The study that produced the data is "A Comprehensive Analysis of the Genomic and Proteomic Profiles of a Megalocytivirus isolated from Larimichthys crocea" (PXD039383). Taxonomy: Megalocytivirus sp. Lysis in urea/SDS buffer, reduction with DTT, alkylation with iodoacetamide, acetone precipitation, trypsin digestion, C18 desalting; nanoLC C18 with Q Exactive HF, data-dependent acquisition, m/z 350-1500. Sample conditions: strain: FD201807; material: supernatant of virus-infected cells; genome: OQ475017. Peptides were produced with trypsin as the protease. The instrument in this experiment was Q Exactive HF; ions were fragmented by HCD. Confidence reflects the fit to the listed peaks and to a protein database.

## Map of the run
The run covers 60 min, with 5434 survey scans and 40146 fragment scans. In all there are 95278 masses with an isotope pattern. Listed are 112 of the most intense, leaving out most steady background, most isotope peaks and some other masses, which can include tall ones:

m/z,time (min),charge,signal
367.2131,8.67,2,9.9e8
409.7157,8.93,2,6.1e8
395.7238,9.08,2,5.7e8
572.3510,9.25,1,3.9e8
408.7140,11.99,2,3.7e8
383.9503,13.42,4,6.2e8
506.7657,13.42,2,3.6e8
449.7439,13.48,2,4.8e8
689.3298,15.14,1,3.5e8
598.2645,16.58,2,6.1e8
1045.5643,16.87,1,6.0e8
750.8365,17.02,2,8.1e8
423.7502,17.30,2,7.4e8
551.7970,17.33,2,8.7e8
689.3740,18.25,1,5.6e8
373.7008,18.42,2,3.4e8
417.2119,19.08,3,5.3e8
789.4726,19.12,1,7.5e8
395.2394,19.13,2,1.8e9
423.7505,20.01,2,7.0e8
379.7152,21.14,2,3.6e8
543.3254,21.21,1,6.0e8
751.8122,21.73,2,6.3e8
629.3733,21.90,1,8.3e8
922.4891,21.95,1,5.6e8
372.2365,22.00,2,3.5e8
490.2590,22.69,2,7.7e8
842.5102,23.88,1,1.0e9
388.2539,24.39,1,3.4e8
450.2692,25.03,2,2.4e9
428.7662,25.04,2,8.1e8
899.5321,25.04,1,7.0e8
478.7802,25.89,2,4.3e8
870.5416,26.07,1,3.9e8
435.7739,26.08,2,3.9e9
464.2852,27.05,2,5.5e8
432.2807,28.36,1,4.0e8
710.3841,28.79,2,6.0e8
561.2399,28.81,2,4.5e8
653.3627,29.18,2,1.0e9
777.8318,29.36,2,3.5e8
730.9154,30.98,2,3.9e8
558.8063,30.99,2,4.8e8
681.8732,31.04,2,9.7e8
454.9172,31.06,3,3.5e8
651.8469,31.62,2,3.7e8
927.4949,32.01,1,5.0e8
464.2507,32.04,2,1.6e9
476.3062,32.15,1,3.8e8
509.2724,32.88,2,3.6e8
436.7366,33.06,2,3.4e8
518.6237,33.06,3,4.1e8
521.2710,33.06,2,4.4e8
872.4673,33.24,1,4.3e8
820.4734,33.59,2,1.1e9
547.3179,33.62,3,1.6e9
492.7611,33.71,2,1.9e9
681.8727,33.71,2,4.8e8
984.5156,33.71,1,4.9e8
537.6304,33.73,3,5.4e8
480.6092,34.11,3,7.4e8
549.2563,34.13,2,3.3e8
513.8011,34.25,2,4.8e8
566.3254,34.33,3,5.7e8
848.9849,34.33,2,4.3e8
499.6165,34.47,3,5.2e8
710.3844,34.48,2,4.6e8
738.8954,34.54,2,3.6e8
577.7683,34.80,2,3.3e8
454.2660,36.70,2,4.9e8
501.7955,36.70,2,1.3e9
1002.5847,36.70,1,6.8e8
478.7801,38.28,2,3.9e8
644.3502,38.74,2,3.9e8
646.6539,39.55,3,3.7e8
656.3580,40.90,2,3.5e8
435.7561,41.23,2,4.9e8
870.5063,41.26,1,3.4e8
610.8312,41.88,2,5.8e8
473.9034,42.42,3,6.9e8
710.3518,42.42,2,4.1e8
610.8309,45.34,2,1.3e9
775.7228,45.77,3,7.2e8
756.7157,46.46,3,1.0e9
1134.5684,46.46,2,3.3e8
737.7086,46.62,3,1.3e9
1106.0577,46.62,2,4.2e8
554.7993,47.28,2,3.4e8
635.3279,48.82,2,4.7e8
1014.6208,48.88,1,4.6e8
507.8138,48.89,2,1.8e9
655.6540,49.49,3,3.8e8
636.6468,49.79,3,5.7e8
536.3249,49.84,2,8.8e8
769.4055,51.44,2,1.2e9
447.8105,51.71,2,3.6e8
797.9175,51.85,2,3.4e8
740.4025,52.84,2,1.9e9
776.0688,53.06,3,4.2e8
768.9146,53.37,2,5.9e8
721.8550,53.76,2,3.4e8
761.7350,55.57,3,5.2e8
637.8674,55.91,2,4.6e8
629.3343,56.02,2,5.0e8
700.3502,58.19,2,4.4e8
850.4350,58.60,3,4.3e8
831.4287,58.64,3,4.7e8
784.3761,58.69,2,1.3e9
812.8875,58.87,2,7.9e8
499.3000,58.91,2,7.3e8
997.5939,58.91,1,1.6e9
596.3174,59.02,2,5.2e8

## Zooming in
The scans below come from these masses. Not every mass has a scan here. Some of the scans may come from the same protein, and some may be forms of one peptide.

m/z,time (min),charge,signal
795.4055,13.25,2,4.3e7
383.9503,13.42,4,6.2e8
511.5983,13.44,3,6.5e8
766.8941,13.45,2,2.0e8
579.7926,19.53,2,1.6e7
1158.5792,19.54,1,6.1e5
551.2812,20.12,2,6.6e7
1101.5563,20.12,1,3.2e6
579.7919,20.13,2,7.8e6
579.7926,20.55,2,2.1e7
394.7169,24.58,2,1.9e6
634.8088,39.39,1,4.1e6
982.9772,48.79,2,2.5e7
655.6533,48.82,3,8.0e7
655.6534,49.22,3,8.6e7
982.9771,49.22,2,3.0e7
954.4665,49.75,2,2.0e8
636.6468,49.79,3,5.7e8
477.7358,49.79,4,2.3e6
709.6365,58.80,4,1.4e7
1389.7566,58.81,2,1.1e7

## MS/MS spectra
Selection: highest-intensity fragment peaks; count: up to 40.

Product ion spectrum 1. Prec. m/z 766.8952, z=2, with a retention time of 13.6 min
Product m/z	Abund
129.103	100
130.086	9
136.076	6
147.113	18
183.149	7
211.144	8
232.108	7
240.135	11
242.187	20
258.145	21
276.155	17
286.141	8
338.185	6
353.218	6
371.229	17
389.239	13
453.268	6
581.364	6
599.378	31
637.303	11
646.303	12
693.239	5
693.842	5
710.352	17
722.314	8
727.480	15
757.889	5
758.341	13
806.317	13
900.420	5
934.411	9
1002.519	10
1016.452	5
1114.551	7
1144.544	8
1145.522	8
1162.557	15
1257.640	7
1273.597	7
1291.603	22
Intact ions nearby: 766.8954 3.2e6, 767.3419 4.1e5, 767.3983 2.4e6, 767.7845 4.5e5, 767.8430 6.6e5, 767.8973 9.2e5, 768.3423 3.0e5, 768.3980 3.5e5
Peak annotations:
* 147.113 = y1
* 276.155 = y2
* 389.239 = y3
* 599.378 = y5
* 1002.519 = y8
* 1162.557 = y9
* 1291.603 = y10
* 646.303 = y10++
* 710.352 = y11++
* 242.187 = b2
* 371.229 = b3
* 806.317 = b6
* 934.411 = b7
* 1144.544 = b9
* 1257.640 = b10
* 693.842 = b11++
* 129.103 = y1-H2O
* 130.086 = y1-NH3
* 258.145 = y2-H2O
* 581.364 = y5-H2O
* 1145.522 = y9-NH3
* 1273.597 = y10-H2O
* 637.303 = y10-H2O++
* 353.218 = b3-H2O
* 757.889 = precursor-H2O++
* 183.149 = PL-CO internal
* 211.144 = PL internal
* 453.268 = PLLE internal
What it could be:
1) LKEC[+57.0215]C[+57.0215]DKPLLEK (prob. 99%)

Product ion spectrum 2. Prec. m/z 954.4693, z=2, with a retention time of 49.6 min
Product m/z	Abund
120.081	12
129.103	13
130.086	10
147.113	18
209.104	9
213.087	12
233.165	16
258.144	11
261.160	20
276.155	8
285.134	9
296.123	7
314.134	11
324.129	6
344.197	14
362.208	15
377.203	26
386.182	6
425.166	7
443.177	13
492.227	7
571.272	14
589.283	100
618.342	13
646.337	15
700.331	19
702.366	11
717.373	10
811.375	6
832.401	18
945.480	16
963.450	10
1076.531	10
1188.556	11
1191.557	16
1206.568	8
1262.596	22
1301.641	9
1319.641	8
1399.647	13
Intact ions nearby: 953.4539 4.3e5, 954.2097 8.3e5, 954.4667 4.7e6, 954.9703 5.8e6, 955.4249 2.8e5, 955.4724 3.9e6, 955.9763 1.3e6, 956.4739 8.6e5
Peak annotations:
* 147.113 = y1
* 276.155 = y2
* 377.203 = y3
* 492.227 = y4
* 589.283 = y5
* 702.366 = y6
* 963.450 = y8
* 1076.531 = y9
* 1191.557 = y10
* 1262.596 = y11
* 1399.647 = y12
* 700.331 = y12++
* 261.160 = b2
* 362.208 = b3
* 646.337 = b5
* 717.373 = b6
* 832.401 = b7
* 945.480 = b8
* 1206.568 = b10
* 1319.641 = b11
* 129.103 = y1-H2O
* 130.086 = y1-NH3
* 258.144 = y2-H2O
* 571.272 = y5-H2O
* 344.197 = b3-H2O
* 1188.556 = b10-H2O
* 1301.641 = b11-H2O
* 233.165 = a2
* 618.342 = a5
* 209.104 = HA internal
* 213.087 = PD internal
* 285.134 = FH internal
* 296.123 = PDT-H2O internal
* 314.134 = PDT internal
* 324.129 = HAD internal
* 386.182 = TFH internal
* 443.177 = PDTE internal
* 120.081 = Imm-F
What it could be:
1) LFTFHADIC[+57.0215]TLPDTEK (prob. 99%)

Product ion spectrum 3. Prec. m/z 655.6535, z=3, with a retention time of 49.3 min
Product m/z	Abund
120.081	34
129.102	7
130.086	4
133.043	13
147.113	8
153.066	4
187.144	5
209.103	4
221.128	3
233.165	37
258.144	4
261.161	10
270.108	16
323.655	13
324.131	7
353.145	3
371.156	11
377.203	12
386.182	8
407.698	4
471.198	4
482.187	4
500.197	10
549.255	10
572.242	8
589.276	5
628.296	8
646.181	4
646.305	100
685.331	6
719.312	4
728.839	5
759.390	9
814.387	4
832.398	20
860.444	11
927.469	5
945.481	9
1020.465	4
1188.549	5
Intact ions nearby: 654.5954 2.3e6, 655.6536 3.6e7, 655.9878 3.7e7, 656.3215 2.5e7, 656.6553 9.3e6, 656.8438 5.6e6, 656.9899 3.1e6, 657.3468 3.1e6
Against scan 2, this peptide measures about 57.01 Da heavier. The peaks in common include that scan's b2, b7, b8, y1 and y3. Shifted by that mass, divided by the ion's charge: that scan's y4 to 549.255, y5 to 646.305, y6 to 759.390, y8 to 1020.465, y12++ to 728.839.
Peak annotations:
* 147.113 = y1
* 377.203 = y3
* 549.255 = y4
* 646.305 = y5
* 323.655 = y5++
* 759.390 = y6
* 860.444 = y7
* 1020.465 = y8
* 728.839 = y12++
* 261.161 = b2
* 832.398 = b7
* 945.481 = b8
* 129.102 = y1-H2O
* 130.086 = y1-NH3
* 258.144 = y2-H2O
* 628.296 = y5-H2O
* 814.387 = b7-H2O
* 407.698 = b7-H2O++
* 927.469 = b8-H2O
* 1188.549 = b10-H2O
* 233.165 = a2
* 209.103 = HA internal
* 270.108 = PD[+57.0215] internal
* 324.131 = HAD internal
* 353.145 = PD[+57.0215]T-H2O internal
* 371.156 = PD[+57.0215]T internal
* 386.182 = TFH internal
* 471.198 = FHAD internal
* 500.197 = PD[+57.0215]TE internal
* 120.081 = Imm-F
* 133.043 = Imm-C(cam)
What it could be:
1) LFTFHADIC[+57.0215]TLPD[+57.0215]TEK (prob. 90%)

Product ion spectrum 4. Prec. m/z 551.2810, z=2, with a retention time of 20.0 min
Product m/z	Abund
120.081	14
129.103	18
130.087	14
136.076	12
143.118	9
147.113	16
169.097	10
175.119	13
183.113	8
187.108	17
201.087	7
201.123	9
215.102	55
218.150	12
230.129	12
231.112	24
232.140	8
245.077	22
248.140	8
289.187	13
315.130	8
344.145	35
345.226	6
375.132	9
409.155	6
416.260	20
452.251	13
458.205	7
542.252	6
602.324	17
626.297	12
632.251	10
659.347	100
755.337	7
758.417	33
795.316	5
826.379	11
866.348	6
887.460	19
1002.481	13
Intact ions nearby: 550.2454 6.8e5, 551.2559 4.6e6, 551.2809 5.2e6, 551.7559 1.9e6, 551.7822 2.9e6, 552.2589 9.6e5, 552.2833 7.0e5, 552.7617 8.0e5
Peak annotations:
* 175.119 = y1
* 232.140 = y2
* 345.226 = y3
* 416.260 = y4
* 602.324 = y6
* 659.347 = y7
* 758.417 = y8
* 887.460 = y9
* 1002.481 = y10
* 215.102 = b2
* 344.145 = b3
* 187.108 = a2
* 201.087 = EA internal
* 245.077 = DE internal
* 315.130 = GGEA internal
What it could be:
1) VDEVGGEALGR (prob. 99%)

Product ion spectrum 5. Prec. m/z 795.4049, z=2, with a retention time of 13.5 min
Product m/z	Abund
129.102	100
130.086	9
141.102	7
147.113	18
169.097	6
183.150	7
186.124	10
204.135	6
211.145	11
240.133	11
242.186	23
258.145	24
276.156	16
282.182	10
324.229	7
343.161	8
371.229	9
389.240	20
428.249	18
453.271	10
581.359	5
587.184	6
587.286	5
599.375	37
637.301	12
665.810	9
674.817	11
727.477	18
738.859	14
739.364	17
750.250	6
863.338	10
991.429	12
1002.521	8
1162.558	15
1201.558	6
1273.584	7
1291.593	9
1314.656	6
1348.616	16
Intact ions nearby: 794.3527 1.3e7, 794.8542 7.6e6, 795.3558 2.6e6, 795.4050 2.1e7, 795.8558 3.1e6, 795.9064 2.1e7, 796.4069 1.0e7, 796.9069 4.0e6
Compared with scan 1, this peptide measures about 57.02 Da heavier. The peaks in common include scan 1's b2, y1, y2, y3, y5, y8 and y9. Shifted by that mass: that scan's b3 to 428.249, b6 to 863.338, b7 to 991.429, b9 to 1201.558, b10 to 1314.656.
Peak annotations:
* 147.113 = y1
* 276.156 = y2
* 389.240 = y3
* 599.375 = y5
* 727.477 = y6
* 1002.521 = y8
* 1162.558 = y9
* 1348.616 = y10
* 674.817 = y10++
* 738.859 = y11++
* 242.186 = b2
* 428.249 = b3
* 863.338 = b6
* 991.429 = b7
* 1201.558 = b9
* 1314.656 = b10
* 129.102 = y1-H2O
* 130.086 = y1-NH3
* 258.145 = y2-H2O
* 371.229 = y3-H2O
* 581.359 = y5-H2O
* 665.810 = y10-H2O++
* 183.150 = PL-CO internal
* 211.145 = PL internal
* 324.229 = PLL internal
* 453.271 = PLLE internal
* 739.364 = y11++ isotope
What it could be:
1) LKE[+57.0215]C[+57.0215]C[+57.0215]DKPLLEK (prob. 75%)

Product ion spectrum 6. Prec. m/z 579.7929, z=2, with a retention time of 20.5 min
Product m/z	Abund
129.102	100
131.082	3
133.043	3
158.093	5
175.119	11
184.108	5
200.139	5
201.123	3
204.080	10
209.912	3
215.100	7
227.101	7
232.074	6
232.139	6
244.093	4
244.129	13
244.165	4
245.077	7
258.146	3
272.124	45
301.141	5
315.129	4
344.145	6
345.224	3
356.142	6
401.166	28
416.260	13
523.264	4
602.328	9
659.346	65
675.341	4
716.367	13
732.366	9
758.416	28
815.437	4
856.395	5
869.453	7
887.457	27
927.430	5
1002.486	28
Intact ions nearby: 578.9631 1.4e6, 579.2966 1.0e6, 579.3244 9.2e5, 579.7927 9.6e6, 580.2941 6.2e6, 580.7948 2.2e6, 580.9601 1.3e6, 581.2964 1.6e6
Compared with scan 4, this peptide measures about 57.02 Da heavier. The peaks in common include that scan's y2, y3, y4, y6, y7, y8, y9 and y10. Shifted by that mass: that scan's b2 to 272.124, b3 to 401.166.
Peak annotations:
* 175.119 = y1
* 232.139 = y2
* 345.224 = y3
* 416.260 = y4
* 602.328 = y6
* 659.346 = y7
* 758.416 = y8
* 887.457 = y9
* 1002.486 = y10
* 272.124 = b2
* 401.166 = b3
* 158.093 = y1-NH3
* 869.453 = y9-H2O
* 129.102 = a1
* 244.129 = a2
* 244.093 = GGE internal
* 245.077 = DE internal
* 315.129 = GGEA internal
* 344.145 = DEV internal
What it could be:
1) [+57.0215]-VDEVGGEALGR (prob. 80%)

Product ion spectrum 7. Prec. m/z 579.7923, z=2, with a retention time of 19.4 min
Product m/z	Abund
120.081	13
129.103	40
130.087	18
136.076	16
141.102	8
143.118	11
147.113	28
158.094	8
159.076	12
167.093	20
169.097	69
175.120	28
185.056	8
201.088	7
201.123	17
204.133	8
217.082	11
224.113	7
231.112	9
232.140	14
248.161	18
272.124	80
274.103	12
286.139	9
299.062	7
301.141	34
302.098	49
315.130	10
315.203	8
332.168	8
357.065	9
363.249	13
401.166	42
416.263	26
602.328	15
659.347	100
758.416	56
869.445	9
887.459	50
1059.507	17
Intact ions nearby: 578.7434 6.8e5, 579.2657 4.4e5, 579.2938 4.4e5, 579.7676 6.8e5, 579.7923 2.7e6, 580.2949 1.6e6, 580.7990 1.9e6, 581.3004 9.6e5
Relative to scan 4, the neutral mass is about 57.02 Da heavier. Shared peaks include that scan's y1, y2, y4, y6, y7, y8 and y9. Shifted by that mass: that scan's b2 to 272.124, b3 to 401.166, y10 to 1059.507.
Peak annotations:
* 175.120 = y1
* 232.140 = y2
* 416.263 = y4
* 602.328 = y6
* 659.347 = y7
* 758.416 = y8
* 887.459 = y9
* 1059.507 = y10
* 272.124 = b2
* 401.166 = b3
* 158.094 = y1-NH3
* 869.445 = y9-H2O
* 201.088 = EA internal
* 274.103 = D[+57.0215]E-CO internal
* 286.139 = EVG internal
* 302.098 = D[+57.0215]E internal
* 315.130 = GGEA internal
What it could be:
1) VD[+57.0215]EVGGEALGR (prob. 85%)

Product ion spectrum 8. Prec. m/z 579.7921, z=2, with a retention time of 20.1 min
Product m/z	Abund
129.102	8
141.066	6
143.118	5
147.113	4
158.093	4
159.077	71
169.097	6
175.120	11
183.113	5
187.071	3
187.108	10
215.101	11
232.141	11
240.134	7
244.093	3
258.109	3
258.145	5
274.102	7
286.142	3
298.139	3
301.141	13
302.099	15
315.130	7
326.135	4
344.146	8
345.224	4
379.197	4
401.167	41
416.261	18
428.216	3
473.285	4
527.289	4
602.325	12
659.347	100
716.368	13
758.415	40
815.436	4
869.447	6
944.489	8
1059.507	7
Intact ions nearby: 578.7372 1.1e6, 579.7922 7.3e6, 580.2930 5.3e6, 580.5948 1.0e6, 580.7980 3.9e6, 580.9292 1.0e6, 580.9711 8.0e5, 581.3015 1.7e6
Peak annotations:
* 175.120 = y1
* 232.141 = y2
* 345.224 = y3
* 416.261 = y4
* 602.325 = y6
* 659.347 = y7
* 758.415 = y8
* 1059.507 = y10
* 215.101 = b2
* 401.167 = b3
* 158.093 = y1-NH3
* 527.289 = y5-H2O
* 187.108 = a2
* 159.077 = GE-CO internal
* 187.071 = GE internal
* 244.093 = GGE internal
* 258.109 = GEA internal
* 258.145 = E[+57.0215]V-CO internal
* 274.102 = DE[+57.0215]-CO internal
* 286.142 = E[+57.0215]V internal
* 302.099 = DE[+57.0215] internal
* 315.130 = GGEA internal
What it could be:
1) VDE[+57.0215]VGGEALGR (prob. 40%)
2) VDEVGGE[+57.0215]ALGR (prob. 30%)
The peaks do not settle the modification site.

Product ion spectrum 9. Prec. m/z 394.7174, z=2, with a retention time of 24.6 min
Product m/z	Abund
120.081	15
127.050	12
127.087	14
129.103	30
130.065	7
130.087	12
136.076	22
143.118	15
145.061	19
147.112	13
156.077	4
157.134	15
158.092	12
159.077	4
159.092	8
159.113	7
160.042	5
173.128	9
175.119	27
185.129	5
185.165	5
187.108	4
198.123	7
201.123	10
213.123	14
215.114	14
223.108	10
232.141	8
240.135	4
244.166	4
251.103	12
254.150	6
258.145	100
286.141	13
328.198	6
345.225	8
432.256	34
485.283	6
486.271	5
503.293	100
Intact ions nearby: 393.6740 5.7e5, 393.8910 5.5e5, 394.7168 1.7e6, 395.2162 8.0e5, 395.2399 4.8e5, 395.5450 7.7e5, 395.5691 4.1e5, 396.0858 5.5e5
Peak annotations:
* 175.119 = y1
* 232.141 = y2
* 345.225 = y3
* 432.256 = y4
* 503.293 = y5
* 286.141 = b2
* 158.092 = y1-NH3
* 215.114 = y2-NH3
* 328.198 = y3-NH3
* 485.283 = y5-H2O
* 486.271 = y5-NH3
* 145.061 = a1
* 258.145 = a2
* 157.134 = LA-CO internal
* 159.077 = AS internal
* 173.128 = SL-CO internal
* 185.129 = LA internal
* 201.123 = SL internal
What it could be:
1) [+57.0215]-DLASLGR (prob. 45%)
2) D[+57.0215]LASLGR (prob. 25%)
The peaks do not settle the modification site.

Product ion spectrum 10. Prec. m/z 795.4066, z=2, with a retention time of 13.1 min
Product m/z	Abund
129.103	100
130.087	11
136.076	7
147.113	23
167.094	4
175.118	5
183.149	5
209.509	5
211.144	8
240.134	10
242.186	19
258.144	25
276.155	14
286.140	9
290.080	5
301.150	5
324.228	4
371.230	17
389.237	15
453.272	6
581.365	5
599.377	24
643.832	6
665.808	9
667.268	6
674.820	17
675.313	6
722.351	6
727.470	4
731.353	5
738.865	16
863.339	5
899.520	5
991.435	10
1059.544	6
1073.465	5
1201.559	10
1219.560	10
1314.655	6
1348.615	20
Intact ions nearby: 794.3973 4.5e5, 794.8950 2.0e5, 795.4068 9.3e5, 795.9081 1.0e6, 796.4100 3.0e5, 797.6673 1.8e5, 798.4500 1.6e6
Against scan 1, this peptide measures about 57.02 Da heavier. The peaks in common include scan 1's b2, b3, y1, y2, y3 and y5. Moved by the same mass, divided by the ion's charge: that scan's b6 to 863.339, b7 to 991.435, b9 to 1201.559, b10 to 1314.655, b11++ to 722.351.
Peak annotations:
* 147.113 = y1
* 276.155 = y2
* 389.237 = y3
* 599.377 = y5
* 727.470 = y6
* 899.520 = y7
* 1059.544 = y8
* 1348.615 = y10
* 674.820 = y10++
* 738.865 = y11++
* 242.186 = b2
* 371.230 = b3
* 863.339 = b6
* 991.435 = b7
* 1201.559 = b9
* 1314.655 = b10
* 722.351 = b11++
* 129.103 = y1-H2O
* 130.087 = y1-NH3
* 258.144 = y2-H2O
* 581.365 = y5-H2O
* 665.808 = y10-H2O++
* 183.149 = PL-CO internal
* 211.144 = PL internal
* 290.080 = EC[+57.0215] internal
* 301.150 = D[+57.0215]K internal
* 324.228 = PLL internal
* 453.272 = PLLE internal
What it could be:
1) LKEC[+57.0215]C[+57.0215]D[+57.0215]KPLLEK (prob. 90%)

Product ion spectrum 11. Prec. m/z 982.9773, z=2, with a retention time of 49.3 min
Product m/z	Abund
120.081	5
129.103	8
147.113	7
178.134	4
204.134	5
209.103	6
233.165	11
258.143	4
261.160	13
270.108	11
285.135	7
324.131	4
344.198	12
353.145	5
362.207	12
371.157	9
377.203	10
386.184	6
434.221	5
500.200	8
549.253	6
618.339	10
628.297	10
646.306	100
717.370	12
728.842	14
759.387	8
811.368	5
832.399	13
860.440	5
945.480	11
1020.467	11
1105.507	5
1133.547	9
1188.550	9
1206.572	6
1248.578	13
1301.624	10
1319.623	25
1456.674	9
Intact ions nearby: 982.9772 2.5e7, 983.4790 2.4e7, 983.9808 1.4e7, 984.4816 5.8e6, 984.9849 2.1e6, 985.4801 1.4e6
The same neutral mass as scan 3, in a different charge state and at about the same time. The peaks in common include that scan's y1, y3, y4, y5, y6, y7, y8 and y12++.
Peak annotations:
* 147.113 = y1
* 377.203 = y3
* 549.253 = y4
* 646.306 = y5
* 759.387 = y6
* 860.440 = y7
* 1020.467 = y8
* 1133.547 = y9
* 1248.578 = y10
* 1456.674 = y12
* 728.842 = y12++
* 261.160 = b2
* 362.207 = b3
* 717.370 = b6
* 832.399 = b7
* 945.480 = b8
* 1105.507 = b9
* 1206.572 = b10
* 129.103 = y1-H2O
* 258.143 = y2-H2O
* 628.297 = y5-H2O
* 344.198 = b3-H2O
* 1188.550 = b10-H2O
* 1301.624 = b11-H2O
* 233.165 = a2
* 209.103 = HA internal
* 270.108 = PD[+57.0215] internal
* 285.135 = FH internal
* 324.131 = HAD internal
* 353.145 = PD[+57.0215]T-H2O internal
* 371.157 = PD[+57.0215]T internal
* 386.184 = TFH internal
* 500.200 = PD[+57.0215]TE internal
* 120.081 = Imm-F
What it could be:
1) LFTFHADIC[+57.0215]TLPD[+57.0215]TEK (prob. 70%)
2) LFTFHADIC[+57.0215]TLPDTE[+57.0215]K (prob. 5%)
The peaks do not settle the modification site.

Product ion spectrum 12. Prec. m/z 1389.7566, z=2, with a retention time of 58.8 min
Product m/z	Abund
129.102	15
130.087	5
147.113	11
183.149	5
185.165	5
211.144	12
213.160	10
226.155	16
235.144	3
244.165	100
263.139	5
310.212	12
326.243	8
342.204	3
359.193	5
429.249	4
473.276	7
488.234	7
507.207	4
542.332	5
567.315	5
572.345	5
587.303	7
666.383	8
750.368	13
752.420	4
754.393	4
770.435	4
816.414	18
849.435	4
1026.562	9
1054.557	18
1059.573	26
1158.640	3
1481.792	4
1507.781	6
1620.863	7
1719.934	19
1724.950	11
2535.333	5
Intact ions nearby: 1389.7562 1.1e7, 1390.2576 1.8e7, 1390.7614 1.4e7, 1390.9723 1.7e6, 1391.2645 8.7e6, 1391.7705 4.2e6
Peak annotations:
* 147.113 = y1
* 244.165 = y2
* 359.193 = y3
* 488.234 = y4
* 587.303 = y5
* 750.368 = y6
* 849.435 = y7
* 1059.573 = y9
* 1158.640 = y10
* 1724.950 = y15
* 213.160 = b2
* 326.243 = b3
* 770.435 = b7
* 1054.557 = b9
* 1507.781 = b13
* 754.393 = b13++
* 1620.863 = b14
* 1719.934 = b15
* 2535.333 = b22
* 129.102 = y1-H2O
* 130.087 = y1-NH3
* 226.155 = y2-H2O
* 752.420 = b7-H2O
* 185.165 = a2
* 1026.562 = a9
* 183.149 = PL-CO internal
* 211.144 = PL internal
* 235.144 = VY-CO internal
* 263.139 = VY internal
* 310.212 = LVP internal
* 342.204 = LLD internal
* 473.276 = PLVY internal
* 507.207 = YVED internal
* 567.315 = PLNEL internal
* 572.345 = PLVYV internal
* 666.383 = PLNELV internal
What it could be:
1) IVLLDESFHPLNELVPLVYVEDPK (prob. 99%)

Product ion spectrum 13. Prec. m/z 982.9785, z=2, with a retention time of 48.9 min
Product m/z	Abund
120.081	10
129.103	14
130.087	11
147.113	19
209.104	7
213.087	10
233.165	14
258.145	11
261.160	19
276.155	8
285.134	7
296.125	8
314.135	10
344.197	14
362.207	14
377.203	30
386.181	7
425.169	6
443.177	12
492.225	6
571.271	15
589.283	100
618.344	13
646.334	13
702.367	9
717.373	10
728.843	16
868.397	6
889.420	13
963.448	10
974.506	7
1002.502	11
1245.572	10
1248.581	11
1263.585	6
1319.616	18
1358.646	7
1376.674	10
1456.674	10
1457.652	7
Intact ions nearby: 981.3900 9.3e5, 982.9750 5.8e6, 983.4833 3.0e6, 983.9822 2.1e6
Same neutral mass as scan 3, in a different charge state and at about the same time. A modification may sit on another residue here, which would move the fragments between the two sites. Recurring here: that scan's b2, y1, y3 and y12++.
Peak annotations:
* 147.113 = y1
* 276.155 = y2
* 377.203 = y3
* 492.225 = y4
* 589.283 = y5
* 702.367 = y6
* 963.448 = y8
* 1248.581 = y10
* 1319.616 = y11
* 1456.674 = y12
* 728.843 = y12++
* 261.160 = b2
* 362.207 = b3
* 646.334 = b5
* 717.373 = b6
* 889.420 = b7
* 1002.502 = b8
* 1263.585 = b10
* 1376.674 = b11
* 129.103 = y1-H2O
* 130.087 = y1-NH3
* 258.145 = y2-H2O
* 571.271 = y5-H2O
* 344.197 = b3-H2O
* 1245.572 = b10-H2O
* 1358.646 = b11-H2O
* 233.165 = a2
* 618.344 = a5
* 974.506 = a8
* 209.104 = HA internal
* 213.087 = PD internal
* 285.134 = FH internal
* 296.125 = PDT-H2O internal
* 314.135 = PDT internal
* 386.181 = TFH internal
* 443.177 = PDTE internal
* 120.081 = Imm-F
What it could be:
1) LFTFHAD[+57.0215]IC[+57.0215]TLPDTEK (prob. 90%)

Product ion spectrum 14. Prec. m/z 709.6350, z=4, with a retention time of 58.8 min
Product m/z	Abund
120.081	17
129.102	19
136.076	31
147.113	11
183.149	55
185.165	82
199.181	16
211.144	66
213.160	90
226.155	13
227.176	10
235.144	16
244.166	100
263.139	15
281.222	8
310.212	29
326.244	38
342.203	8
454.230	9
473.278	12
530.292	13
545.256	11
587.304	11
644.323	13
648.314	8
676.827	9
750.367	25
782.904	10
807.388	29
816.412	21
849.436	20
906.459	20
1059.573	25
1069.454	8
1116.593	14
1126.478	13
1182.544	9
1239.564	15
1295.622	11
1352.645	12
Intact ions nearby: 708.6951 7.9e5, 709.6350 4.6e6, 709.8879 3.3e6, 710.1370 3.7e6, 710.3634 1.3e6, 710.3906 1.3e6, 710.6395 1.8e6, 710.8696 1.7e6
Peak annotations:
* 147.113 = y1
* 244.166 = y2
* 587.304 = y5
* 750.367 = y6
* 849.436 = y7
* 1059.573 = y9
* 530.292 = y9++
* 213.160 = b2
* 326.244 = b3
* 782.904 = b13++
* 129.102 = y1-H2O
* 226.155 = y2-H2O
* 1116.593 = b19-NH3++
* 185.165 = a2
* 183.149 = PL-CO internal
* 199.181 = LL-CO internal
* 211.144 = PL internal
* 227.176 = LL internal
* 235.144 = VY-CO internal
* 263.139 = VY internal
* 310.212 = LVP internal
* 342.203 = LLD internal
* 454.230 = PLNE internal
* 473.278 = PLVY internal
* 120.081 = Imm-F
* 136.076 = Imm-Y
What it could be:
1) IVLLDESFH[+57.0215]PLNELVPLVYVEDPK (prob. 15%)
2) IVLLDESFHPLNE[+57.0215]LVPLVYVEDPK (prob. 5%)
3) IVLLD[+57.0215]ESFHPLNELVPLVYVEDPK (prob. 5%)
The peaks do not settle the modification site.

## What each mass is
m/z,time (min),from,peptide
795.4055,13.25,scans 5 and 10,LKEC[+57.0215]C[+57.0215]D[+57.0215]KPLLEK
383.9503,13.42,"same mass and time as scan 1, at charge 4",LKEC[+57.0215]C[+57.0215]DKPLLEK
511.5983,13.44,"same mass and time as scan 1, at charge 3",LKEC[+57.0215]C[+57.0215]DKPLLEK
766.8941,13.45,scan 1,LKEC[+57.0215]C[+57.0215]DKPLLEK
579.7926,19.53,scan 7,VD[+57.0215]EVGGEALGR
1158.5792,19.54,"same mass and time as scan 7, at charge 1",VD[+57.0215]EVGGEALGR
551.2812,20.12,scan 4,VDEVGGEALGR
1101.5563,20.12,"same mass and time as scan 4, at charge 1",VDEVGGEALGR
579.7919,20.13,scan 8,VDE[+57.0215]VGGEALGR (only a guess)
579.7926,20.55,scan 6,[+57.0215]-VDEVGGEALGR (uncertain)
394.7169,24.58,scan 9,[+57.0215]-DLASLGR (only a guess)
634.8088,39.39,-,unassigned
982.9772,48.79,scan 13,LFTFHAD[+57.0215]IC[+57.0215]TLPDTEK
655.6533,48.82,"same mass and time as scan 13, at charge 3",LFTFHAD[+57.0215]IC[+57.0215]TLPDTEK
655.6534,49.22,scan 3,LFTFHADIC[+57.0215]TLPD[+57.0215]TEK
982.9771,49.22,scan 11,LFTFHADIC[+57.0215]TLPD[+57.0215]TEK (uncertain)
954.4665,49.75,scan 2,LFTFHADIC[+57.0215]TLPDTEK
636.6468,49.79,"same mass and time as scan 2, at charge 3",LFTFHADIC[+57.0215]TLPDTEK
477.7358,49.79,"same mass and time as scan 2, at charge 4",LFTFHADIC[+57.0215]TLPDTEK
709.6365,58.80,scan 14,IVLLDESFH[+57.0215]PLNELVPLVYVEDPK (only a guess)
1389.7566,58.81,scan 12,IVLLDESFHPLNELVPLVYVEDPK